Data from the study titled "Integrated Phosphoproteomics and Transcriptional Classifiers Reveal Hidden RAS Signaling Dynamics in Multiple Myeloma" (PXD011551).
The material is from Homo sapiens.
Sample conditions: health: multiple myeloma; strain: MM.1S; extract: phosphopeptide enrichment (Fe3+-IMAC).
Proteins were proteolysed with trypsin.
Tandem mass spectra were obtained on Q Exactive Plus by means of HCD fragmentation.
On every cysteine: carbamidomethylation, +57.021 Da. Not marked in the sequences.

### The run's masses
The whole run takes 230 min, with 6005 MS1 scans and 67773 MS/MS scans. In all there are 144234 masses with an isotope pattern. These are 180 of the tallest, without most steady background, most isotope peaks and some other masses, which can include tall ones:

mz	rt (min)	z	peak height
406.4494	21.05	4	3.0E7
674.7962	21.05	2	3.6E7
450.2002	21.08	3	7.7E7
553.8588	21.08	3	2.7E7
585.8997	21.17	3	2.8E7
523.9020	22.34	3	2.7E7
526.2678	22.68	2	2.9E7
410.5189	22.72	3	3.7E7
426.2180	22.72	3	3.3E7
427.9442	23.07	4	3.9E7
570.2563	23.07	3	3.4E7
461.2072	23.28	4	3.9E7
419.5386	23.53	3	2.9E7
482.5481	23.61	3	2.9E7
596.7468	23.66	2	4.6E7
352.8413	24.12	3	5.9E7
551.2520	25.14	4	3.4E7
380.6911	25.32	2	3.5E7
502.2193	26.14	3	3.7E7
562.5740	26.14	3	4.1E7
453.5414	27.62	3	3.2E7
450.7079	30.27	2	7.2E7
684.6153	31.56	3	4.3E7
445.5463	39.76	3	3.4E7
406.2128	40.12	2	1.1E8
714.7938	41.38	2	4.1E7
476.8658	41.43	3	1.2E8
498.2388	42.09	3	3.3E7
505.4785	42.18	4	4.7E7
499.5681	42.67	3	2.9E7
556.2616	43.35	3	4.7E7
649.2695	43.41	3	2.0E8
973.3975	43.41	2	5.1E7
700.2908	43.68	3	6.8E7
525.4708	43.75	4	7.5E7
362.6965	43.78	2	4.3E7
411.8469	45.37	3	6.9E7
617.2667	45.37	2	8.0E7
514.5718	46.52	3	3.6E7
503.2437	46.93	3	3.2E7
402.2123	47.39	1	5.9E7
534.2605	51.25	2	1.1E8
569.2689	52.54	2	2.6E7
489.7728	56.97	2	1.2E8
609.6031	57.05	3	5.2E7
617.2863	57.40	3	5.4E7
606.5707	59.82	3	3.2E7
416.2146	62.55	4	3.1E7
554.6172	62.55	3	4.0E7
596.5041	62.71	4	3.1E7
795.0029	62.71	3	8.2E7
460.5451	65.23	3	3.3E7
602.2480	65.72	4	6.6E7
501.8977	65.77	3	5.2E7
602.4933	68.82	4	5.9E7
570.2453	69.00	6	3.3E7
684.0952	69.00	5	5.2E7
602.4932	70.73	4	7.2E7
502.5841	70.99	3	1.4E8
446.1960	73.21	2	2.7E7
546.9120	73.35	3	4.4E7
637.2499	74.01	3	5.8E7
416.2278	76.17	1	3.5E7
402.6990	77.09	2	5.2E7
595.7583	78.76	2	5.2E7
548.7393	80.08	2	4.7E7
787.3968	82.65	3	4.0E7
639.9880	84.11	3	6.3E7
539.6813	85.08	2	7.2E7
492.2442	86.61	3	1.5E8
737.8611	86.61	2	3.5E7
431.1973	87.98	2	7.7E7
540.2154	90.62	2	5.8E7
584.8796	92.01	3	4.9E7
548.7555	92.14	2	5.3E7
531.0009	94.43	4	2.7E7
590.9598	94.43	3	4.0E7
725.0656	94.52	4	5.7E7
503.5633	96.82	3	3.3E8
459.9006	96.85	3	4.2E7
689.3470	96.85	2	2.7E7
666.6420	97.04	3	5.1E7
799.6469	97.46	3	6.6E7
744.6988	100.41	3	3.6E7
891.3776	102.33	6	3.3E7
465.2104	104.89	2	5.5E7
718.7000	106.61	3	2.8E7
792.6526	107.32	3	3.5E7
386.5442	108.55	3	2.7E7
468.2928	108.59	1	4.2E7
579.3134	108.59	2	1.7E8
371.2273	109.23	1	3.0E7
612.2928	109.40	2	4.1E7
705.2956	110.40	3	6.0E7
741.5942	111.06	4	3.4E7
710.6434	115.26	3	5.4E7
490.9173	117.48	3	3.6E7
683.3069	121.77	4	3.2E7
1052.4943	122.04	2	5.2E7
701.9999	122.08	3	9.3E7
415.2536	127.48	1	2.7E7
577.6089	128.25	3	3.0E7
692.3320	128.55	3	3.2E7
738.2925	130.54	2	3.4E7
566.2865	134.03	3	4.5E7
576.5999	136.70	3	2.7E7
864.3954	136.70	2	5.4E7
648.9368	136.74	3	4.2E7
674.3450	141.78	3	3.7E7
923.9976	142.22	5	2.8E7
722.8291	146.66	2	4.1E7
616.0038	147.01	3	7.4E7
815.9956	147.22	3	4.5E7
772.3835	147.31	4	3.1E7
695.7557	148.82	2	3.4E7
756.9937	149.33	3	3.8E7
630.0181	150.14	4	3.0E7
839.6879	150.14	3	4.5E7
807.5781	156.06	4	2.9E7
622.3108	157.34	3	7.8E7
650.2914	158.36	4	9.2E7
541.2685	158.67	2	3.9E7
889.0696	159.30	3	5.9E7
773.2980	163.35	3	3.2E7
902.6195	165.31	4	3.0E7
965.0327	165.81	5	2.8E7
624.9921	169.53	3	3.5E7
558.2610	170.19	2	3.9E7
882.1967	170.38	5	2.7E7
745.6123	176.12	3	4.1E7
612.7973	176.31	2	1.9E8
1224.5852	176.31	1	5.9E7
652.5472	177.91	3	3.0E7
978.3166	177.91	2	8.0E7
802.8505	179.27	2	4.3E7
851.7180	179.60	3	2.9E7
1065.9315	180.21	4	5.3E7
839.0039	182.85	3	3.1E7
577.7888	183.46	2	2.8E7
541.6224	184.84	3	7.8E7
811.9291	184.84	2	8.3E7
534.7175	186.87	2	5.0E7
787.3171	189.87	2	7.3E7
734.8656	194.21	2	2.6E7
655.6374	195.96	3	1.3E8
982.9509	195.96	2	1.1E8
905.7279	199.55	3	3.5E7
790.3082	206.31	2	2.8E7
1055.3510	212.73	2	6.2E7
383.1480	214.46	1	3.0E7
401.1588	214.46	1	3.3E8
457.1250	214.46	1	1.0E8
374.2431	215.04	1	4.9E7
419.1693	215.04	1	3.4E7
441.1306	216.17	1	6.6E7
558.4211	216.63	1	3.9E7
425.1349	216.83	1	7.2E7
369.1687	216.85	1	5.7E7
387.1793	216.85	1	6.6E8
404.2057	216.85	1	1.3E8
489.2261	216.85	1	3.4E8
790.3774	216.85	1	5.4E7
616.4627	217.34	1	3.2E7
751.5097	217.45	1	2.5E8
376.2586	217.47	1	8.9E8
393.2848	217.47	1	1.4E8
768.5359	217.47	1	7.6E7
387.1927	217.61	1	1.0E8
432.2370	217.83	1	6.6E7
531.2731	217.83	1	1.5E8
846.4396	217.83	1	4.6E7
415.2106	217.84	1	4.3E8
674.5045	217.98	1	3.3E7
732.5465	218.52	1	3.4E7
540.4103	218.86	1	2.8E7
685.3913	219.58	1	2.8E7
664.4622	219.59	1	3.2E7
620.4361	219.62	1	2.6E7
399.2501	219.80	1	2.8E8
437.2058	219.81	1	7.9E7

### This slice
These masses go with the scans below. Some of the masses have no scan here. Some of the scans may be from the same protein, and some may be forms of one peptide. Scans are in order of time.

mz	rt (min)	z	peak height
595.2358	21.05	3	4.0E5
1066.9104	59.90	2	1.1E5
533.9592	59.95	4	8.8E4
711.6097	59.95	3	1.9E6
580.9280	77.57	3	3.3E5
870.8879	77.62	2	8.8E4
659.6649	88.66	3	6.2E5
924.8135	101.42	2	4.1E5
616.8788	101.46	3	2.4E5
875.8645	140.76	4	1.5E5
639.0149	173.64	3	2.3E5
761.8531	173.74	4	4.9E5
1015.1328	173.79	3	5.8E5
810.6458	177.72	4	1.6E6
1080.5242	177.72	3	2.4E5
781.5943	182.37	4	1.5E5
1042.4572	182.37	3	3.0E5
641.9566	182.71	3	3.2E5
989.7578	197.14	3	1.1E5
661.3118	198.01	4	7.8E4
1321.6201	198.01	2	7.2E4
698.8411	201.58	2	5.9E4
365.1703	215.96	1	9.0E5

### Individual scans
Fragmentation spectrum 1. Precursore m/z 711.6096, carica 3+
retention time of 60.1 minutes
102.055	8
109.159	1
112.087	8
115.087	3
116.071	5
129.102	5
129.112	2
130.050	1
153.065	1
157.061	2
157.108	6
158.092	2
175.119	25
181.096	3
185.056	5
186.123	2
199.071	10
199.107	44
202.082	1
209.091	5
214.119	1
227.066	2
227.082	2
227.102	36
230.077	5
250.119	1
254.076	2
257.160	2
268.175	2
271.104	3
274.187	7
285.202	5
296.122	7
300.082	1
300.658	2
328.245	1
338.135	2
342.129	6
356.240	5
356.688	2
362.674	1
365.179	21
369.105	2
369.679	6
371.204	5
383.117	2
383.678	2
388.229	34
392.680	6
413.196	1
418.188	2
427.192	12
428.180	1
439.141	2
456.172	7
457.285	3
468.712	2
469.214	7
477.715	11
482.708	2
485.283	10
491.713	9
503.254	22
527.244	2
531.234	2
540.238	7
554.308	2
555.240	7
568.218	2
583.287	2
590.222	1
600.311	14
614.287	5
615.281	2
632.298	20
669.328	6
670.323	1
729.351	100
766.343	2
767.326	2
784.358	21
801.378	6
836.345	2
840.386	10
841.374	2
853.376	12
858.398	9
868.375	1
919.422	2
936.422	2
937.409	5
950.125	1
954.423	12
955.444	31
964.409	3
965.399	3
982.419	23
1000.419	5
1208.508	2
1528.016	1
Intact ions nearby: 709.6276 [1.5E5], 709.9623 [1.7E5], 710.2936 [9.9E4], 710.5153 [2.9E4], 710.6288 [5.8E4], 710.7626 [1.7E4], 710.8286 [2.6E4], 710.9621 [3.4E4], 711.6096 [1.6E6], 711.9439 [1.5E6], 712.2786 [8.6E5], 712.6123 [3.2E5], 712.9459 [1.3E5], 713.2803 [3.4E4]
Explained peaks:
175.119,y1
274.187,y2
388.229,y3
503.254,y4
632.298,y5
729.351,y6
365.179,y6++
858.398,y7
955.444,y8
285.202,b2
356.240,b3
485.283,b4
600.311,b5
300.658,b5++
157.108,y1-H2O
158.092,y1-NH3
257.160,y2-NH3
371.204,y3-NH3
614.287,y5-H2O
840.386,y7-H2O
841.374,y7-NH3
268.175,b2-NH3
583.287,b5-NH3
669.328,b6-H3PO4
784.358,b7-H3PO4
392.680,b7-H3PO4++
129.112,a1
328.245,a3
457.285,a4
186.123,int(NV-CO)
199.107,int(EP-CO)
202.082,int(DN-CO)
209.091,int(EP-H2O)
214.119,int(NV)
227.102,int(EP)
230.077,int(DN)
342.129,int(PED)
456.172,int(PEDN)
555.240,int(PEDNV)
102.055,imm(E)
112.087,imm(R-NH3)
ID: RKAEDS(ph)DS(ph)EPEPEDNVR (prob. 0.99)
From: 5'-3' exoribonuclease 2 (XRN2, Q9H0D6)

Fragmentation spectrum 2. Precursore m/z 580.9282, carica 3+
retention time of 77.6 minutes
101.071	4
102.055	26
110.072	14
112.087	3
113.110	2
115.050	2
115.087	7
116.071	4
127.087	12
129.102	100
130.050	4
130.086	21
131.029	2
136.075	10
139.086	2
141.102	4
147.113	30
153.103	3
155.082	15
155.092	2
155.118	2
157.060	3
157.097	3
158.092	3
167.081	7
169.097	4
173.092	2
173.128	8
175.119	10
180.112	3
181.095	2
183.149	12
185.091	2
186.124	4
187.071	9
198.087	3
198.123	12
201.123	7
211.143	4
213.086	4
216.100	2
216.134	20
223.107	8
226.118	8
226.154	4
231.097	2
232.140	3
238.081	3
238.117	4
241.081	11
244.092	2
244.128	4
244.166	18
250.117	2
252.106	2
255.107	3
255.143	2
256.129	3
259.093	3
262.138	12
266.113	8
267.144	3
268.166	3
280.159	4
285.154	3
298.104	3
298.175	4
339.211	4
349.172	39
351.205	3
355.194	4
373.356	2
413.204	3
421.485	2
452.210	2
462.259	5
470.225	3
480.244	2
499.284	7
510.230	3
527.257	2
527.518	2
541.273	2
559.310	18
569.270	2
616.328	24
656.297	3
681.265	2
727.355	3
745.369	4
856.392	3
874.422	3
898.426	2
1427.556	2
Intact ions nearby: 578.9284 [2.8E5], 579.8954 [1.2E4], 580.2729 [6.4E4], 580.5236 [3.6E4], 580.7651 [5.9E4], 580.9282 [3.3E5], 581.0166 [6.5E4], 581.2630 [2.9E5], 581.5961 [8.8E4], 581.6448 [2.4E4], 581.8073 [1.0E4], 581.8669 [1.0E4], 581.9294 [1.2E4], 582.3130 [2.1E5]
Explained peaks:
147.113,y1
262.138,y2
349.172,y3
462.259,y4
559.310,y5
280.159,y5++
616.328,y6
745.369,y7
874.422,y8
201.123,b2
129.102,y1-H2O
130.086,y1-NH3
244.128,y2-H2O
727.355,y7-H2O
856.392,y8-H2O
898.426,b9-H3PO4
173.128,a2
244.092,int(GGE)
268.166,int(GPL)
298.175,int(PLS)
413.204,int(PLSD)
101.071,imm(Q)
102.055,imm(E)
ID: LSKS(ph)QGGEEEGPLSDK (prob. 0.95)
From: Repressor of RNA polymerase III transcription MAF1 homolog (MAF1, Q9H063)

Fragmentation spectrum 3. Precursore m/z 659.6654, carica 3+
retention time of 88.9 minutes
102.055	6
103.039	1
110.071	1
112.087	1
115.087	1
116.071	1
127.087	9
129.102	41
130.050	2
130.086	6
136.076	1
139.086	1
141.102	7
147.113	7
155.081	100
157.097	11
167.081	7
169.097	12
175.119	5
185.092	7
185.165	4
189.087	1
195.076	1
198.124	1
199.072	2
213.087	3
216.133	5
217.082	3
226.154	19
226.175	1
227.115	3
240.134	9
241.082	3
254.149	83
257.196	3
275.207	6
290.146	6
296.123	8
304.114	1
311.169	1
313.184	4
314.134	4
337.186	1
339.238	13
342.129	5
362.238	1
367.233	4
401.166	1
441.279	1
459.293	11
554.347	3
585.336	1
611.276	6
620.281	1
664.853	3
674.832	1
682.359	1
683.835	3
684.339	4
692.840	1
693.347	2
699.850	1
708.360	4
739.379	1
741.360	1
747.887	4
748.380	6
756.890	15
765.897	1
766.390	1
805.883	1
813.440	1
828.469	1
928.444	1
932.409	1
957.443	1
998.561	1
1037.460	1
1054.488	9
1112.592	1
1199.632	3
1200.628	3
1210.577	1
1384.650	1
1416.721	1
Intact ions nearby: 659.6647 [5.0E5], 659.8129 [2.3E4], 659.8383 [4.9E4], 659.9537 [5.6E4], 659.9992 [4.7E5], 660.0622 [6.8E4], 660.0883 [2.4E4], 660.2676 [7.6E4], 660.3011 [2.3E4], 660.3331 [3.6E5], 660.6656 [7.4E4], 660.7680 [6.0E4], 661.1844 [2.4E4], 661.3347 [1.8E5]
Explained peaks:
147.113,y1
275.207,y2
362.238,y3
459.293,y4
805.883,y15++
155.081,b2
254.149,b3
367.233,b4
129.102,y1-H2O
130.086,y1-NH3
257.196,y2-H2O
441.279,y4-H2O
585.336,y6-H3PO4
828.469,y8-H3PO4
664.853,y13-H3PO4++
708.360,y14-H3PO4++
756.890,y15-H3PO4++
813.440,y16-H3PO4++
127.087,a2
226.154,a3
339.238,a4
157.097,int(GV)
167.081,int(PS-H2O)
185.092,int(PS)
189.087,int(SE-CO)
198.124,int(SK-H2O)
199.072,int(SE-H2O)
216.133,int(SK)
217.082,int(SE)
296.123,int(PSE-H2O)
304.114,int(SES)
313.184,int(PSK)
314.134,int(PSE)
401.166,int(PSES)
102.055,imm(E)
112.087,imm(R-NH3)
ID: PGVIPSESNGLSRGS(ph)PSKK (prob. 0.90); else PGVIPSESNGLS(ph)RGSPSKK (prob. 0.10)
The doubt is over which residue is modified.
From: Ubiquitin carboxyl-terminal hydrolase 1 (USP1, O94782)

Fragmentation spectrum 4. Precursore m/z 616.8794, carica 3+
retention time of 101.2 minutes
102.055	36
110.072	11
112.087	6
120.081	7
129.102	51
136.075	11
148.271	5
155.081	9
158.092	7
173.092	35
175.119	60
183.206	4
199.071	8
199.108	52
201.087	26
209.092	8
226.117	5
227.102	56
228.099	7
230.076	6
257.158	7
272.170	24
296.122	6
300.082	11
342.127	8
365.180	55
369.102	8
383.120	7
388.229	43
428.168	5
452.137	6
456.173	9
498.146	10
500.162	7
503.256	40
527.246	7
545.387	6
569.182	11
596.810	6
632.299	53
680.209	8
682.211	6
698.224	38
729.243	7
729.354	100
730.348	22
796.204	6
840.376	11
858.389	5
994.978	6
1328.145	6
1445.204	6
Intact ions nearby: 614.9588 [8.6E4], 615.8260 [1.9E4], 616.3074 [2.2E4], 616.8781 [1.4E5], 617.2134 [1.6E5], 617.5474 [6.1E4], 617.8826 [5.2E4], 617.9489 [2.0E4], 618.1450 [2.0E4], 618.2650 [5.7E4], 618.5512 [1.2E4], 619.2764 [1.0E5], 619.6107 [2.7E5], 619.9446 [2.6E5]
Against scan 1, the neutral mass is about 284.19 Da lighter. Recurring here: that scan's y1, y3, y4, y5, y6, y6++ and y7. Shifted by that mass: scan 1's b4 to 201.087 (b2 here).
Explained peaks:
175.119,y1
388.229,y3
503.256,y4
632.299,y5
729.354,y6
365.180,y6++
858.389,y7
201.087,b2
158.092,y1-NH3
257.158,y2-NH3
840.376,y7-H2O
500.162,b5-H3PO4
796.204,b7-H3PO4
173.092,a2
199.108,int(EP-CO)
209.092,int(EP-H2O)
227.102,int(EP)
230.076,int(DN)
342.127,int(PED)
456.173,int(PEDN)
102.055,imm(E)
112.087,imm(R-NH3)
ID: AEDS(ph)DS(ph)EPEPEDNVR (prob. 0.99)
From: 5'-3' exoribonuclease 2 (XRN2, Q9H0D6)

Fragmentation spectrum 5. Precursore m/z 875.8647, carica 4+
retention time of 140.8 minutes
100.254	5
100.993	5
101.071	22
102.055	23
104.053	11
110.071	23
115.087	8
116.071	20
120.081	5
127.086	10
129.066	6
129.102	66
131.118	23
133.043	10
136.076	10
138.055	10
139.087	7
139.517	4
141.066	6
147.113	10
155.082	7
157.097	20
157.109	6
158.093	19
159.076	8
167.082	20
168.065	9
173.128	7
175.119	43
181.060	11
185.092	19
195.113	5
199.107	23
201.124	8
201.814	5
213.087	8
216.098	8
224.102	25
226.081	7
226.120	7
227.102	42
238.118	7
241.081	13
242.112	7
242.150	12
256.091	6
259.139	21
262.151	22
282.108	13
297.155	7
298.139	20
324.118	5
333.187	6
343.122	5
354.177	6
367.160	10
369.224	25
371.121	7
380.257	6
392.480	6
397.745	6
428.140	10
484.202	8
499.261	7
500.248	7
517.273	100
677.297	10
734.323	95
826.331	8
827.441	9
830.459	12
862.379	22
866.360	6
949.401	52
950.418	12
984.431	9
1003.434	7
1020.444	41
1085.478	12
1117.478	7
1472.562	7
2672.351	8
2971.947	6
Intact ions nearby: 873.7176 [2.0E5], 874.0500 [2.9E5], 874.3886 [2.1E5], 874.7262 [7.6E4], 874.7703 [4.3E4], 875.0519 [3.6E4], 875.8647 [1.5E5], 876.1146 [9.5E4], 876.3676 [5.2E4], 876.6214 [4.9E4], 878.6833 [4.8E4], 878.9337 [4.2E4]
Explained peaks:
175.119,y1
262.151,y2
333.187,y3
517.273,y5
259.139,y5++
677.297,y6
734.323,y7
862.379,y8
949.401,y9
1020.444,y10
242.150,b2
984.431,b10
1085.478,b11
157.109,y1-H2O
158.093,y1-NH3
499.261,y5-H2O
500.248,y5-NH3
1003.434,y10-NH3
484.202,b10-NH3++
127.086,int(GP-CO)
141.066,int(GT-H2O)
155.082,int(GP)
157.097,int(PS-CO)
159.076,int(GT)
167.082,int(PS-H2O)
185.092,int(PS)
199.107,int(TP)
216.098,int(SQ)
224.102,int(GPS-H2O)
227.102,int(PE)
242.112,int(GPS)
298.139,int(PEA)
101.071,imm(Q)
102.055,imm(E)
104.053,imm(M)
110.071,imm(H)
133.043,imm(C(cam))
ID: LQGTSSHSADTPEAS(ph)LDSGEGPSGMASQGCPSASR selected as M+1 (prob. 0.35); else LQGTSSHSADTPEASLDSGEGPS(ph)GMASQGCPSASR selected as M+1 (prob. 0.30); else LQGTSSHSADTPEASLDS(ph)GEGPSGMASQGCPSASR selected as M+1 (prob. 0.15); else something unlisted (prob. 0.20)
The doubt is over which residue is modified.
From: Death domain-associated protein 6 (DAXX, Q9UER7)

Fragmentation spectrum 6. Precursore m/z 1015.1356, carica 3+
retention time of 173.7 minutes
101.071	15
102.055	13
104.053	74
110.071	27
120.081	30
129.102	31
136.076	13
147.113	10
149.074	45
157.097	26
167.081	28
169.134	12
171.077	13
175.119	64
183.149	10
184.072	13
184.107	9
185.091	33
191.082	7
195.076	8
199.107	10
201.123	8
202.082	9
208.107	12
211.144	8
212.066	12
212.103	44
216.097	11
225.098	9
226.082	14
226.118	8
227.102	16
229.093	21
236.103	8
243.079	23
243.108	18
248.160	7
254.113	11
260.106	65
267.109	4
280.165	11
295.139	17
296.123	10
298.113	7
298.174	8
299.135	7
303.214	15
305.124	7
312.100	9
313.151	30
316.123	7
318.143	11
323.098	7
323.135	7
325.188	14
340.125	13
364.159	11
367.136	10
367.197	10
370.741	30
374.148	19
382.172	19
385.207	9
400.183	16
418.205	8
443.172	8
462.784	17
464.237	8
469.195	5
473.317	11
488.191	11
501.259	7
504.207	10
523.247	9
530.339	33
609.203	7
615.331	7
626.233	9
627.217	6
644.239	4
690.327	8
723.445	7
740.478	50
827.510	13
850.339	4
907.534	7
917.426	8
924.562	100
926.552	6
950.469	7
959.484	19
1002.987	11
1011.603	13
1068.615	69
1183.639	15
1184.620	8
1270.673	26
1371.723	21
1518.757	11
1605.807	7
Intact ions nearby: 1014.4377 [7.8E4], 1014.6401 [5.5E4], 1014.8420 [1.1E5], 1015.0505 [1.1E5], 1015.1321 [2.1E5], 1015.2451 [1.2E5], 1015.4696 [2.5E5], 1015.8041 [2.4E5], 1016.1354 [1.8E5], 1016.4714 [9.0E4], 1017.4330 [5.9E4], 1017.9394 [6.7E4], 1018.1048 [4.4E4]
Explained peaks:
175.119,y1
303.214,y2
473.317,y4
530.339,y5
740.478,y7
370.741,y7++
827.510,y8
924.562,y9
462.784,y9++
1011.603,y10
1068.615,y11
1183.639,y12
1270.673,y13
1371.723,y14
1605.807,y16
959.484,y19++
260.106,b2
374.148,b3
488.191,b4
723.445,y7-NH3
907.534,y9-NH3
243.079,b2-NH3
644.239,b6-H3PO4
157.097,int(PS-CO)
167.081,int(PS-H2O)
183.149,int(PL-CO)
184.072,int(NS-H2O)
184.107,int(PN-CO)
185.091,int(PS)
201.123,int(SI)
202.082,int(NS)
211.144,int(PL)
212.103,int(PN)
216.097,int(NT)
229.093,int(NN)
243.108,int(QN)
280.165,int(PSI-H2O)
295.139,int(PNT-H2O)
298.113,int(NNS-H2O)
298.174,int(PSI)
299.135,int(SPN)
313.151,int(PNT)
316.123,int(NNS)
325.188,int(PLGG)
385.207,int(PSIS)
400.183,int(SPNT)
101.071,imm(Q)
104.053,imm(M)
120.081,imm(F)
ID: MQNNSS(ph)PSISPNTSFTSDGSPSPLGGIKR (prob. 0.65); else MQNNS(ph)SPSISPNTSFTSDGSPSPLGGIKR (prob. 0.15); else MQNNSSPSIS(ph)PNTSFTSDGSPSPLGGIKR (prob. 0.10); else MQNNSSPS(ph)ISPNTSFTSDGSPSPLGGIKR (prob. 0.10)
The doubt is over which residue is modified.
From: 5'-3' exoribonuclease 2 (XRN2, Q9H0D6)

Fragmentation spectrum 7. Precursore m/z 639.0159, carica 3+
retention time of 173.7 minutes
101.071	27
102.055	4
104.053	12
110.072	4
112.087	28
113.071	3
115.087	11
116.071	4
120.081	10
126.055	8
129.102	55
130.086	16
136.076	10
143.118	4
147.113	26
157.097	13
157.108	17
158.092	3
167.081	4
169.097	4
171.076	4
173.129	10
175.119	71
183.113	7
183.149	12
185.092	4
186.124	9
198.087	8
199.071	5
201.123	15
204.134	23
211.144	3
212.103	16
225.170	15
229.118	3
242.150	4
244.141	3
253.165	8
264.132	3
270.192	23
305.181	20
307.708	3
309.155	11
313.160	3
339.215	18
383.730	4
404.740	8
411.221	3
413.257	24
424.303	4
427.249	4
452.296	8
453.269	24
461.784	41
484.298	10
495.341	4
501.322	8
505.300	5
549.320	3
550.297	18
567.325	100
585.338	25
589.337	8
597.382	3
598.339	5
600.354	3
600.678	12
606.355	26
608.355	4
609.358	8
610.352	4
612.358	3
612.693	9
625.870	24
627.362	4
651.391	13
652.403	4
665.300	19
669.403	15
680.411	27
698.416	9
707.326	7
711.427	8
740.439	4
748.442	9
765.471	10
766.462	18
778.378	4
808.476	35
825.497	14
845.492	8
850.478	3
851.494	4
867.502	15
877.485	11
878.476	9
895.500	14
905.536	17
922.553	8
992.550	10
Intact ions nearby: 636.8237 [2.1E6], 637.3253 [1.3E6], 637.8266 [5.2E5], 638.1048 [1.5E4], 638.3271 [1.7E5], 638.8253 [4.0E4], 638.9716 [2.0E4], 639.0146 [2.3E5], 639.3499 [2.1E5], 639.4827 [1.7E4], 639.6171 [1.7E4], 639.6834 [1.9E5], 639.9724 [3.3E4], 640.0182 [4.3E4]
Explained peaks:
175.119,y1
501.322,y4
307.708,y5++
825.497,y7
413.257,y7++
922.553,y8
461.784,y8++
505.300,y9++
625.870,y11++
270.192,b2
665.300,b5
778.378,b6
157.108,y1-H2O
158.092,y1-NH3
484.298,y4-NH3
597.382,y5-NH3
711.427,y6-NH3
905.536,y8-NH3
453.269,y8-NH3++
253.165,b2-NH3
339.215,b3-H3PO4
452.296,b4-H3PO4
567.325,b5-H3PO4
680.411,b6-H3PO4
808.476,b7-H3PO4
404.740,b7-H3PO4++
895.500,b8-H3PO4
992.550,b9-H3PO4
606.355,parent-H3PO4+++
157.097,int(SP-CO)
167.081,int(SP-H2O)
185.092,int(SP)
201.123,int(LD-CO)
212.103,int(PN)
229.118,int(LD)
242.150,int(IQ)
309.155,int(PPN)
651.391,int(PNIGLR)
101.071,imm(Q)
112.087,imm(R-NH3)
ID: RLS(ph)LDIQSPPNIGLRR (prob. 0.99)
From: Bromodomain and WD repeat-containing protein 1 (BRWD1, Q9NSI6)

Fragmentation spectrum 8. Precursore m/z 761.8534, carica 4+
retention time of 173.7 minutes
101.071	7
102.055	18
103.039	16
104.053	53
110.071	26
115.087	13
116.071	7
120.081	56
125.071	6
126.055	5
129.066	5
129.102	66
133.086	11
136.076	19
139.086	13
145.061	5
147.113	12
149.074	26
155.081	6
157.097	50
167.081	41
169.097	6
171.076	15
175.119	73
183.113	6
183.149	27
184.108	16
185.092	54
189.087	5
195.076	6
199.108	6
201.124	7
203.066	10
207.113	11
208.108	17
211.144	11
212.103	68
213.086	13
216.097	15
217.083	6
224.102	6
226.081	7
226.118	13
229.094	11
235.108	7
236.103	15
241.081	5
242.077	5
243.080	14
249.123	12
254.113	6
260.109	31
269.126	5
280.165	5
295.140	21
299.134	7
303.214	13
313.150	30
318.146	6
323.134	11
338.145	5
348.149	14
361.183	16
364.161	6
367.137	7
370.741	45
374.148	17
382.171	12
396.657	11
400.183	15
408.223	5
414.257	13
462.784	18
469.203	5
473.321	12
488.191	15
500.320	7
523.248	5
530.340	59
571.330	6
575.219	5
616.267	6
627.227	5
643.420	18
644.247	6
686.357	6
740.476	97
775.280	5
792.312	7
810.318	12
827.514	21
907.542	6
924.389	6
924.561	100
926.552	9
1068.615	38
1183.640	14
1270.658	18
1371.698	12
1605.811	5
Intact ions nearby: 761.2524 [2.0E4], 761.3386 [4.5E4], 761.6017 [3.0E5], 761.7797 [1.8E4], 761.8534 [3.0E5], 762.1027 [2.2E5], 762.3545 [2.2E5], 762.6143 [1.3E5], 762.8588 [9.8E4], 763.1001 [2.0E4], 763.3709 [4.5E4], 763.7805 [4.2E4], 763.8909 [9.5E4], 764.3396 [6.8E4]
Explained peaks:
175.119,y1
303.214,y2
473.321,y4
530.340,y5
643.420,y6
740.476,y7
370.741,y7++
827.514,y8
414.257,y8++
924.561,y9
462.784,y9++
1068.615,y11
1183.640,y12
1270.658,y13
1371.698,y14
686.357,y14++
1605.811,y16
260.109,b2
374.148,b3
488.191,b4
575.219,b5
907.542,y9-NH3
243.080,b2-NH3
644.247,b6-H2O
145.061,int(GS)
157.097,int(SP-CO)
167.081,int(SP-H2O)
171.076,int(TS-H2O)
183.113,int(SI-H2O)
183.149,int(PL-CO)
184.108,int(PN-CO)
185.092,int(SP)
189.087,int(TS)
201.124,int(SI)
203.066,int(SD)
207.113,int(SF-CO)
211.144,int(PL)
212.103,int(PN)
216.097,int(NT)
229.094,int(NN)
235.108,int(SF)
249.123,int(FT)
295.140,int(PNT-H2O)
313.150,int(PNT)
400.183,int(PNTS)
101.071,imm(Q)
104.053,imm(M)
120.081,imm(F)
ID: MQNNSSPSIS(ph)PNTSFTSDGSPSPLGGIKR selected as M+1 (prob. 0.50); else MQNNSS(ph)PSISPNTSFTSDGSPSPLGGIKR selected as M+1 (prob. 0.30); else MQNNSSPS(ph)ISPNTSFTSDGSPSPLGGIKR selected as M+1 (prob. 0.10)
The doubt is over which residue is modified.
From: 5'-3' exoribonuclease 2 (XRN2, Q9H0D6)

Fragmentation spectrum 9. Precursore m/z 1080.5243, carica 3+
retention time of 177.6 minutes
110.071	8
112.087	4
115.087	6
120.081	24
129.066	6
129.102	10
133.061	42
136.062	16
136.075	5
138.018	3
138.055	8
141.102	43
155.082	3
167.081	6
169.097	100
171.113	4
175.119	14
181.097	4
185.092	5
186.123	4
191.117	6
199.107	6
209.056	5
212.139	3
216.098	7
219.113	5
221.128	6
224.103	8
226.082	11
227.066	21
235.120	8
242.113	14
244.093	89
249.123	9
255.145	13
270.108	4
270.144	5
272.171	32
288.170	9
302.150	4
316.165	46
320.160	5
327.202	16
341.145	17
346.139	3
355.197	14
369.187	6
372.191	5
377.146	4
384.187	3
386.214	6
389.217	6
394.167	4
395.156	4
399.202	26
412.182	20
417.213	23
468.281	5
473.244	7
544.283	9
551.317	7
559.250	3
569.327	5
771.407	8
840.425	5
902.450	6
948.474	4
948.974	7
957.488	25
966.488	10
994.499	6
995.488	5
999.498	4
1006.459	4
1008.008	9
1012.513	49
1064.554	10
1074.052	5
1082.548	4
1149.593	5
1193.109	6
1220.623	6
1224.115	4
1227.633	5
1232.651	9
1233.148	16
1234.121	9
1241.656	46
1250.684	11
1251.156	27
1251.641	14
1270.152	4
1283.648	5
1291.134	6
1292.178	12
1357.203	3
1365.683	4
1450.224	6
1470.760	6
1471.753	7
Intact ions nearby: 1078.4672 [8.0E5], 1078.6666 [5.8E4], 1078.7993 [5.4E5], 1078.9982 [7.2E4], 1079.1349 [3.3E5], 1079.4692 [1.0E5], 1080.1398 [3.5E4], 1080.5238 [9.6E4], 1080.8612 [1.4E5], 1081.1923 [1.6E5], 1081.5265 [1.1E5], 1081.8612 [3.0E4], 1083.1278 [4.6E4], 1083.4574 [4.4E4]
Explained peaks:
175.119,y1
272.171,y2
386.214,y3
473.244,y4
544.283,y5
771.407,y7
1012.513,y10
1450.224,y28++
999.498,y29+++
244.093,b2
341.145,b3
412.182,b4
559.250,b5
255.145,y2-NH3
369.187,y3-NH3
840.425,y8-H2O
994.499,y10-H2O
995.488,y10-NH3
957.488,y19-H3PO4++
1008.008,y20-H3PO4++
1064.554,y21-H3PO4++
1149.593,y23-H3PO4++
1193.109,y24-H3PO4++
1241.656,y25-H3PO4++
1292.178,y26-H3PO4++
226.082,b2-H2O
227.066,b2-NH3
394.167,b4-H2O
395.156,b4-NH3
216.098,a2
384.187,a4
141.102,int(PA-CO)
155.082,int(PG)
167.081,int(PS-H2O)
169.097,int(PA)
171.113,int(GI)
181.097,int(TP-H2O)
185.092,int(PS)
191.117,int(AF-CO)
199.107,int(TP)
219.113,int(AF)
221.128,int(FT-CO)
224.103,int(PSG-H2O)
235.120,int(PH)
242.113,int(PSG)
249.123,int(FT)
302.150,int(AFT-H2O)
316.165,int(PAF)
320.160,int(AFT)
355.197,int(PSGI)
417.213,int(PAFT)
468.281,int(PSGIL)
569.327,int(PSGILT)
110.071,imm(H)
112.087,imm(R-NH3)
120.081,imm(F)
ID: DQPAFTPSGILTPHALGSRNS(ph)PGSQVASNPR (prob. 0.85); else DQPAFTPSGILTPHALGS(ph)RNSPGSQVASNPR (prob. 0.10)
The doubt is over which residue is modified.
From: 5'-3' exoribonuclease 2 (XRN2, Q9H0D6)

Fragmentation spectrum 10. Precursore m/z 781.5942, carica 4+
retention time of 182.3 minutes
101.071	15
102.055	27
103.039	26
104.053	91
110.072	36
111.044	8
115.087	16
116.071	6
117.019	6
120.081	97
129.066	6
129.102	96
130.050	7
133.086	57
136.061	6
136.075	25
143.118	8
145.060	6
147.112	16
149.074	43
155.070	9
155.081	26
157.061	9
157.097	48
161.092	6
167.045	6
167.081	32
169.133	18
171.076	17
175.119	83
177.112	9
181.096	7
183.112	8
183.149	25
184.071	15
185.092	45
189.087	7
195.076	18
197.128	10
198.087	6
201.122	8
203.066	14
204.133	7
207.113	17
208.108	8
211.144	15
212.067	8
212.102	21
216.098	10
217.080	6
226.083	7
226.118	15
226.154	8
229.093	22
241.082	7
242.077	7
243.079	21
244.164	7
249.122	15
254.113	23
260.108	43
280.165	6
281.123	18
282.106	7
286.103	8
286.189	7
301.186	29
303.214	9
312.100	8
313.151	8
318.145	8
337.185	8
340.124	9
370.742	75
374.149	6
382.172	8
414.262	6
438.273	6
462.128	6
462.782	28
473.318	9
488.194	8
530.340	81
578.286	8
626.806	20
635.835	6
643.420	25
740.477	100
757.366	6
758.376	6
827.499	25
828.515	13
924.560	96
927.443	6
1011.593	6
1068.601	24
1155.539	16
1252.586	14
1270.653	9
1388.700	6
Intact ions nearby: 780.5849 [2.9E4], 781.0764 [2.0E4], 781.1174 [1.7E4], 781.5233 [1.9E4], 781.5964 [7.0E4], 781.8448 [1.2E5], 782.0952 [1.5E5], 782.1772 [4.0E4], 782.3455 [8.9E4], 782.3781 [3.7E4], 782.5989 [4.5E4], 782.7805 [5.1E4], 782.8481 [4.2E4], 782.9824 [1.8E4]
Explained peaks:
175.119,y1
303.214,y2
473.318,y4
530.340,y5
643.420,y6
740.477,y7
370.742,y7++
827.499,y8
414.262,y8++
924.560,y9
462.782,y9++
1011.593,y10
1068.601,y11
1270.653,y13
635.835,y13++
260.108,b2
374.149,b3
488.194,b4
286.189,y2-NH3
243.079,b2-NH3
145.060,int(GS)
157.097,int(PS-CO)
161.092,int(TS-CO)
167.081,int(PS-H2O)
171.076,int(TS-H2O)
183.112,int(SI-H2O)
183.149,int(PL-CO)
185.092,int(PS)
189.087,int(TS)
198.087,int(NT-H2O)
201.122,int(SI)
203.066,int(SD)
211.144,int(PL)
212.102,int(PN)
216.098,int(NT)
229.093,int(NN)
249.122,int(FT)
313.151,int(PNT)
438.273,int(PLGGI)
101.071,imm(Q)
104.053,imm(M)
120.081,imm(F)
ID: MQNNSS(ph)PSIS(ph)PNTSFTSDGSPSPLGGIKR (prob. 0.35); else MQNNSS(ph)PSISPNTS(ph)FTSDGSPSPLGGIKR (prob. 0.10); else MQNNSSPSIS(ph)PNTS(ph)FTSDGSPSPLGGIKR (prob. 0.10); else MQNNS(ph)SPSIS(ph)PNTSFTSDGSPSPLGGIKR (prob. 0.05); else something unlisted (prob. 0.40)
The doubt is over which residue is modified.
From: 5'-3' exoribonuclease 2 (XRN2, Q9H0D6), if the peptide is right

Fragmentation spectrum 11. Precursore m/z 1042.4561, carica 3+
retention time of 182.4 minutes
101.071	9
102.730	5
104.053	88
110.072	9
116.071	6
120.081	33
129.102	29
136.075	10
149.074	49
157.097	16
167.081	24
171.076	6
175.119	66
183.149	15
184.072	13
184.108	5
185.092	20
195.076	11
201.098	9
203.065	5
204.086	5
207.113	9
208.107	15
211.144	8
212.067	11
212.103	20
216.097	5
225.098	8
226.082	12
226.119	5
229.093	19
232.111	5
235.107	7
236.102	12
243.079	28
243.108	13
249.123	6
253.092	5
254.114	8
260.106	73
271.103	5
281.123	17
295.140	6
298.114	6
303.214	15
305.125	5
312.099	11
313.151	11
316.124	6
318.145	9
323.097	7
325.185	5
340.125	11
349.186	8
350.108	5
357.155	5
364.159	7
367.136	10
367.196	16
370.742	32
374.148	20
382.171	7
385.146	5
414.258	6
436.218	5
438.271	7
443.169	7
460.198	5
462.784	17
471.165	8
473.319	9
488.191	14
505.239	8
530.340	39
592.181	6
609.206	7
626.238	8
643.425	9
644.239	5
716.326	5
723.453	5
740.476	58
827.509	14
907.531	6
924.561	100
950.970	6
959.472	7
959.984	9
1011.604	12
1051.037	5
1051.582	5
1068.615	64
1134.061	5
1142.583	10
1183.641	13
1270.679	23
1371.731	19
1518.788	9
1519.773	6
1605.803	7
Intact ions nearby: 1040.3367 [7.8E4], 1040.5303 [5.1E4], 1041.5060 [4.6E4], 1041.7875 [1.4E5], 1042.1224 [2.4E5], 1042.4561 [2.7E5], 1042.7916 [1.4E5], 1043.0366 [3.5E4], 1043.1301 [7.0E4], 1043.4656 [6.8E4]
Explained peaks:
175.119,y1
303.214,y2
473.319,y4
530.340,y5
643.425,y6
740.476,y7
370.742,y7++
827.509,y8
414.258,y8++
924.561,y9
462.784,y9++
1068.615,y11
1183.641,y12
1270.679,y13
1371.731,y14
1518.788,y15
260.106,b2
374.148,b3
488.191,b4
723.453,y7-NH3
907.531,y9-NH3
1051.582,y11-NH3
950.970,y19-NH3++
1142.583,y23-H3PO4++
243.079,b2-NH3
471.165,b4-NH3
644.239,b6-H3PO4
232.111,a2
460.198,a4
157.097,int(PS-CO)
167.081,int(PS-H2O)
183.149,int(PL-CO)
184.108,int(PN-CO)
185.092,int(PS)
201.098,int(NN-CO)
203.065,int(SD)
207.113,int(SF-CO)
211.144,int(PL)
212.103,int(PN)
216.097,int(NT)
229.093,int(NN)
235.107,int(SF)
243.108,int(QN)
249.123,int(FT)
295.140,int(PNT-H2O)
298.114,int(NNS-H2O)
313.151,int(PNT)
316.124,int(NNS)
325.185,int(PLGG)
438.271,int(PLGGI)
101.071,imm(Q)
104.053,imm(M)
120.081,imm(F)
ID: MQNNSS(ph)PSIS(ph)PNTSFTSDGSPSPLGGIKR selected as M+2 (prob. 0.65); else MQNNSS(ph)PS(ph)ISPNTSFTSDGSPSPLGGIKR selected as M+2 (prob. 0.20); else MQNNS(ph)SPSIS(ph)PNTSFTSDGSPSPLGGIKR selected as M+2 (prob. 0.05)
The doubt is over which residue is modified.
From: 5'-3' exoribonuclease 2 (XRN2, Q9H0D6)

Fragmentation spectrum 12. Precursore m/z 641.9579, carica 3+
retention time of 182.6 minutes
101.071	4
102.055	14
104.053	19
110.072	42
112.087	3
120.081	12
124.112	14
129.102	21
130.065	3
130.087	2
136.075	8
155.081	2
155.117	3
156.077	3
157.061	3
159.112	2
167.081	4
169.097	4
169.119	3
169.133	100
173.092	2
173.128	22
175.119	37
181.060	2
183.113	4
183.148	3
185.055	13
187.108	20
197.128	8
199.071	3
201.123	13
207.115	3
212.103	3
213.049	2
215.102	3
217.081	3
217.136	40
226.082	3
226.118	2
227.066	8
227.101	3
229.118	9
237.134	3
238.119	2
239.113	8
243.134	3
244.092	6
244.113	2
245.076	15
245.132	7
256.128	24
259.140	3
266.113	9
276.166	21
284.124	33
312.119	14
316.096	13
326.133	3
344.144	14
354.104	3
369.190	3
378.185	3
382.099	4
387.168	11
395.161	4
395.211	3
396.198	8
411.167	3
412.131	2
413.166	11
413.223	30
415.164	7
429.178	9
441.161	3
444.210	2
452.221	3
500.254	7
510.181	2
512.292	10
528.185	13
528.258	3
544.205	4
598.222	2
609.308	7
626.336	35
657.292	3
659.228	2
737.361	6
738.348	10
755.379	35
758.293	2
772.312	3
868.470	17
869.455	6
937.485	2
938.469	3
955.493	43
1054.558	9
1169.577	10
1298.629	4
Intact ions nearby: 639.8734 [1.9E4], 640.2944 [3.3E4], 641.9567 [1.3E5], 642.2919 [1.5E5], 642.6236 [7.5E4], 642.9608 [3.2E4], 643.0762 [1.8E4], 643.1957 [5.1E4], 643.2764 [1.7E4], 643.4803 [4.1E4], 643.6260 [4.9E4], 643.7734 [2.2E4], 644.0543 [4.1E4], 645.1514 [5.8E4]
Explained peaks:
175.119,y1
276.166,y2
413.223,y3
207.115,y3++
512.292,y4
626.336,y5
755.379,y6
868.470,y7
955.493,y8
1054.558,y9
1169.577,y10
1298.629,y11
245.132,b2
412.131,b3
259.140,y2-NH3
395.211,y3-H2O
396.198,y3-NH3
737.361,y6-H2O
738.348,y6-NH3
369.190,y6-H2O++
937.485,y8-H2O
938.469,y8-NH3
429.178,b4-H3PO4
657.292,b6-H3PO4
772.312,b7-H3PO4
217.136,a2
159.112,int(VS-CO)
169.097,int(VS-H2O)
173.128,int(SL-CO)
183.113,int(SL-H2O)
187.108,int(VS)
201.123,int(SL)
215.102,int(DV)
217.081,int(ED-CO)
226.082,int(EN-H2O)
227.066,int(ED-H2O)
229.118,int(VE)
237.134,int(VH)
239.113,int(HT)
243.134,int(LE)
244.092,int(EN)
245.076,int(ED)
326.133,int(DVE-H2O)
344.144,int(DVE)
382.099,int(S(ph)DV)
444.210,int(SLEN)
452.221,int(NVHT)
102.055,imm(E)
104.053,imm(M)
110.072,imm(H)
112.087,imm(R-NH3)
ID: LMS(ph)DVEDVSLENVHTR (prob. 0.99)
From: Bromodomain and WD repeat-containing protein 1 (BRWD1, Q9NSI6)

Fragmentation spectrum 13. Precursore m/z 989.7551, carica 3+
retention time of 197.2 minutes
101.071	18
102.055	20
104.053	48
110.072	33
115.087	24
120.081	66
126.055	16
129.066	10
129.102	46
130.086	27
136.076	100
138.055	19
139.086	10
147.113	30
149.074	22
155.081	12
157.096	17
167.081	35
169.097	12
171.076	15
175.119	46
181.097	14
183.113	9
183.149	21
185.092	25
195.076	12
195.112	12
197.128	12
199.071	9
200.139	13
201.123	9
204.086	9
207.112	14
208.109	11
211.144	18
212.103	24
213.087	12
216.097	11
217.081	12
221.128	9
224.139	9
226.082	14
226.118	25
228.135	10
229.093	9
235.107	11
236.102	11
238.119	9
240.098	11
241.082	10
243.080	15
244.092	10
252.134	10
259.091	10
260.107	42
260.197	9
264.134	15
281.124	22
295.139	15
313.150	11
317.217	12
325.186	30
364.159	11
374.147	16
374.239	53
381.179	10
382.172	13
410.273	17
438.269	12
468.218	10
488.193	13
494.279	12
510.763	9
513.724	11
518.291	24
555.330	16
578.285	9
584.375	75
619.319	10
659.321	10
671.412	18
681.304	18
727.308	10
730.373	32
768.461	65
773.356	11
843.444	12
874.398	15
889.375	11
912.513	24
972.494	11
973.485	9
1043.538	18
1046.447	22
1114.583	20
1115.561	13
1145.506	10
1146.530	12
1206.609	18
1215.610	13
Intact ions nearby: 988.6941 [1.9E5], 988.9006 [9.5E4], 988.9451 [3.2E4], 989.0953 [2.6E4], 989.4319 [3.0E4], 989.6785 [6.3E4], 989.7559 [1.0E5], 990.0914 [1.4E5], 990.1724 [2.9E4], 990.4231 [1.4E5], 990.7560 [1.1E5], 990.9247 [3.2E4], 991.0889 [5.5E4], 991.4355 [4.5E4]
Explained peaks:
147.113,y1
260.197,y2
317.217,y3
374.239,y4
584.375,y6
671.412,y7
768.461,y8
912.513,y10
1114.583,y12
1215.610,y13
260.107,b2
374.147,b3
488.193,b4
129.102,y1-H2O
130.086,y1-NH3
972.494,y20-H3PO4++
243.080,b2-NH3
228.135,int(LGG)
295.139,int(PNT-H2O)
313.150,int(PNT)
325.186,int(PLGG)
438.269,int(PLGGI)
101.071,imm(Q)
104.053,imm(M)
120.081,imm(F)
ID: MQNNSS(ph)PSIS(ph)PNTSFTSDGSPSPLGGIK (prob. 0.55); else MQNNSS(ph)PSISPNTS(ph)FTSDGSPSPLGGIK (prob. 0.10); else MQNNS(ph)SPSIS(ph)PNTSFTSDGSPSPLGGIK (prob. 0.10); else MQNNSSPS(ph)IS(ph)PNTSFTSDGSPSPLGGIK (prob. 0.05); else something unlisted (prob. 0.20)
The doubt is over which residue is modified.
From: 5'-3' exoribonuclease 2 (XRN2, Q9H0D6), if the peptide is right

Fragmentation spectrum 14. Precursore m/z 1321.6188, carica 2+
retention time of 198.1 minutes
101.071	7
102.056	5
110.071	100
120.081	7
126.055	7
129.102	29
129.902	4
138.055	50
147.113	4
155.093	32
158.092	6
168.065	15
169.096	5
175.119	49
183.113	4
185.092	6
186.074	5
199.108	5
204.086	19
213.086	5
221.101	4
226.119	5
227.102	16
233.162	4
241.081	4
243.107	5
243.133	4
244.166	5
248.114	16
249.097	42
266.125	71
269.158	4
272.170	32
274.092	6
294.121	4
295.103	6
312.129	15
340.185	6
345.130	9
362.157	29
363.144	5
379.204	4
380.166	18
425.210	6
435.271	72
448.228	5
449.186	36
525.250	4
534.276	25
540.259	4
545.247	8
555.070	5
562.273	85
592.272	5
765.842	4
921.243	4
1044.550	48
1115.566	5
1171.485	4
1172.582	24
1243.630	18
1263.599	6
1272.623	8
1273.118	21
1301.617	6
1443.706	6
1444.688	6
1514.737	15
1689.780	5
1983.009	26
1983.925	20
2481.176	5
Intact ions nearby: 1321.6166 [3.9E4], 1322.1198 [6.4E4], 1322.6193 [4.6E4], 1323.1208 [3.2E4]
Explained peaks:
175.119,y1
435.271,y3
1044.550,y10
1115.566,y11
1243.630,y13
1443.706,y15
1514.737,y16
1983.009,y20
266.125,b2
380.166,b3
158.092,y1-NH3
248.114,b2-H2O
249.097,b2-NH3
362.157,b3-H2O
363.144,b3-NH3
449.186,b4-H3PO4
562.273,b5-H3PO4
1172.582,b11-H3PO4
1301.617,b12-H3PO4
1272.623,parent-H3PO4++
169.096,int(AP)
199.108,int(PE-CO)
226.119,int(GAP)
227.102,int(PE)
243.107,int(QN)
243.133,int(EL)
340.185,int(LPE)
101.071,imm(Q)
102.056,imm(E)
110.071,imm(H)
120.081,imm(F)
1273.118,parent-H3PO4++ 13C
ID: HQNS(ph)LPELEAAEAGAPGSGPVDLFR (prob. 0.98)
From: Leukocyte receptor cluster member 1 (LENG1, Q96BZ8)

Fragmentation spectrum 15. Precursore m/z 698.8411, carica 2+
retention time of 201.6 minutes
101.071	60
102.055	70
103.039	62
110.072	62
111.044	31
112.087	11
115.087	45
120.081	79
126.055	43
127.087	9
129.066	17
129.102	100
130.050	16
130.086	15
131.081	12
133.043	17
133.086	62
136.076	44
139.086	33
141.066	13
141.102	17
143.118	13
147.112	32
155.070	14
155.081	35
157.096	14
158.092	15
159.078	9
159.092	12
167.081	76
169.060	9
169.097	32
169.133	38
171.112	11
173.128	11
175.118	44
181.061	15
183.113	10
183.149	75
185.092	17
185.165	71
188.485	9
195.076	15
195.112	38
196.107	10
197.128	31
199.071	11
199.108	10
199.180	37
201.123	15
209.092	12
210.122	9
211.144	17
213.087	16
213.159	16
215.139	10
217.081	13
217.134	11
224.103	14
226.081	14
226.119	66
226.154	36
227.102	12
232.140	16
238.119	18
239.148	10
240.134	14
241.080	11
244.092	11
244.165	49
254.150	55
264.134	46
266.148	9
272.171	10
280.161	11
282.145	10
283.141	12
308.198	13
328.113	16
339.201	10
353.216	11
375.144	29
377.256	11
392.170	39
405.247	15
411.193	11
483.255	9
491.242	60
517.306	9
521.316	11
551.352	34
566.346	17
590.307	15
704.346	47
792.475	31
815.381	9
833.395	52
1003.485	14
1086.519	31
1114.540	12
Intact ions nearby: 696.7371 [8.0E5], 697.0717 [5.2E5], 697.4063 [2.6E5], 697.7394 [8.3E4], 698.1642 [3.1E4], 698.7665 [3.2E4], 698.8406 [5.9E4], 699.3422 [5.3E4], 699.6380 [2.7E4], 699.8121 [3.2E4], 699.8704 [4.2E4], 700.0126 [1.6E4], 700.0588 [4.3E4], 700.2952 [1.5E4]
Explained peaks:
175.118,y1
232.140,y2
392.170,y3
491.242,y4
590.307,y5
704.346,y6
833.395,y7
1003.485,y9
213.159,b2
158.092,y1-NH3
375.144,y3-NH3
815.381,y7-H2O
1086.519,y10-H3PO4
353.216,b4-H3PO4
185.165,a2
102.055,imm(E)
112.087,imm(R-NH3)
133.043,imm(C(cam))
ID: VLT(ph)GLENVVCGR (prob. 0.90)
From: Colorectal mutant cancer protein (MCC, P23508)

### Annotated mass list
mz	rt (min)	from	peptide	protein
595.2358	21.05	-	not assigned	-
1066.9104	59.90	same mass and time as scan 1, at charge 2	RKAEDS(ph)DS(ph)EPEPEDNVR	XRN2
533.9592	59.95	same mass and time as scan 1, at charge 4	RKAEDS(ph)DS(ph)EPEPEDNVR	XRN2
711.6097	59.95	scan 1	RKAEDS(ph)DS(ph)EPEPEDNVR	XRN2
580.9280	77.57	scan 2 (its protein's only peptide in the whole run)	LSKS(ph)QGGEEEGPLSDK	MAF1 (rests on one peptide)
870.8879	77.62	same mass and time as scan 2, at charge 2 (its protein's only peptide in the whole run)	LSKS(ph)QGGEEEGPLSDK	MAF1 (rests on one peptide)
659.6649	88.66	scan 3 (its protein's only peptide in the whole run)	PGVIPSESNGLSRGS(ph)PSKK (site uncertain)	USP1 (rests on one peptide)
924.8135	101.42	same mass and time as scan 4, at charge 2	AEDS(ph)DS(ph)EPEPEDNVR	XRN2
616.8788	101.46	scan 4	AEDS(ph)DS(ph)EPEPEDNVR	XRN2
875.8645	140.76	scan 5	LQGTSSHSADTPEAS(ph)LDSGEGPSGMASQGCPSASR selected as M+1 (site uncertain)	DAXX
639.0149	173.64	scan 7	RLS(ph)LDIQSPPNIGLRR	BRWD1
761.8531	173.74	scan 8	MQNNSSPSIS(ph)PNTSFTSDGSPSPLGGIKR selected as M+1 (site uncertain)	XRN2
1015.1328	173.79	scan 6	MQNNSS(ph)PSISPNTSFTSDGSPSPLGGIKR (site uncertain)	XRN2
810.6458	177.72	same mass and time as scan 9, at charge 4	DQPAFTPSGILTPHALGSRNS(ph)PGSQVASNPR (site uncertain)	XRN2
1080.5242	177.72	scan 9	DQPAFTPSGILTPHALGSRNS(ph)PGSQVASNPR (site uncertain)	XRN2
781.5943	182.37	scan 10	MQNNSS(ph)PSIS(ph)PNTSFTSDGSPSPLGGIKR (only a guess)	XRN2, if the peptide is right
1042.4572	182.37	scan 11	MQNNSS(ph)PSIS(ph)PNTSFTSDGSPSPLGGIKR selected as M+2 (site uncertain)	XRN2
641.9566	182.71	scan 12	LMS(ph)DVEDVSLENVHTR	BRWD1
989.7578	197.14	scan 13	MQNNSS(ph)PSIS(ph)PNTSFTSDGSPSPLGGIK (uncertain)	XRN2, if the peptide is right
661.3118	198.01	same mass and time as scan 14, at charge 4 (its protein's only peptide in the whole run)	HQNS(ph)LPELEAAEAGAPGSGPVDLFR	LENG1 (rests on one peptide)
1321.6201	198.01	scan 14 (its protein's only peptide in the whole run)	HQNS(ph)LPELEAAEAGAPGSGPVDLFR	LENG1 (rests on one peptide)
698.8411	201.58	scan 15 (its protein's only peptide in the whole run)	VLT(ph)GLENVVCGR	MCC (rests on one peptide)
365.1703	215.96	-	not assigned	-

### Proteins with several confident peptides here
- Scans 1, 4, 6, 8, 9 and 11: 4 peptides of 5'-3' exoribonuclease 2 (XRN2, Q9H0D6). These scans cover residues 428-458 and 466-510 of its 950 residues. Scans 10 and 13 may belong here too.
- Scans 7 and 12: 2 peptides of Bromodomain and WD repeat-containing protein 1 (BRWD1, Q9NSI6). These scans cover residues 694-709 and 1941-1956 of its 2320 residues.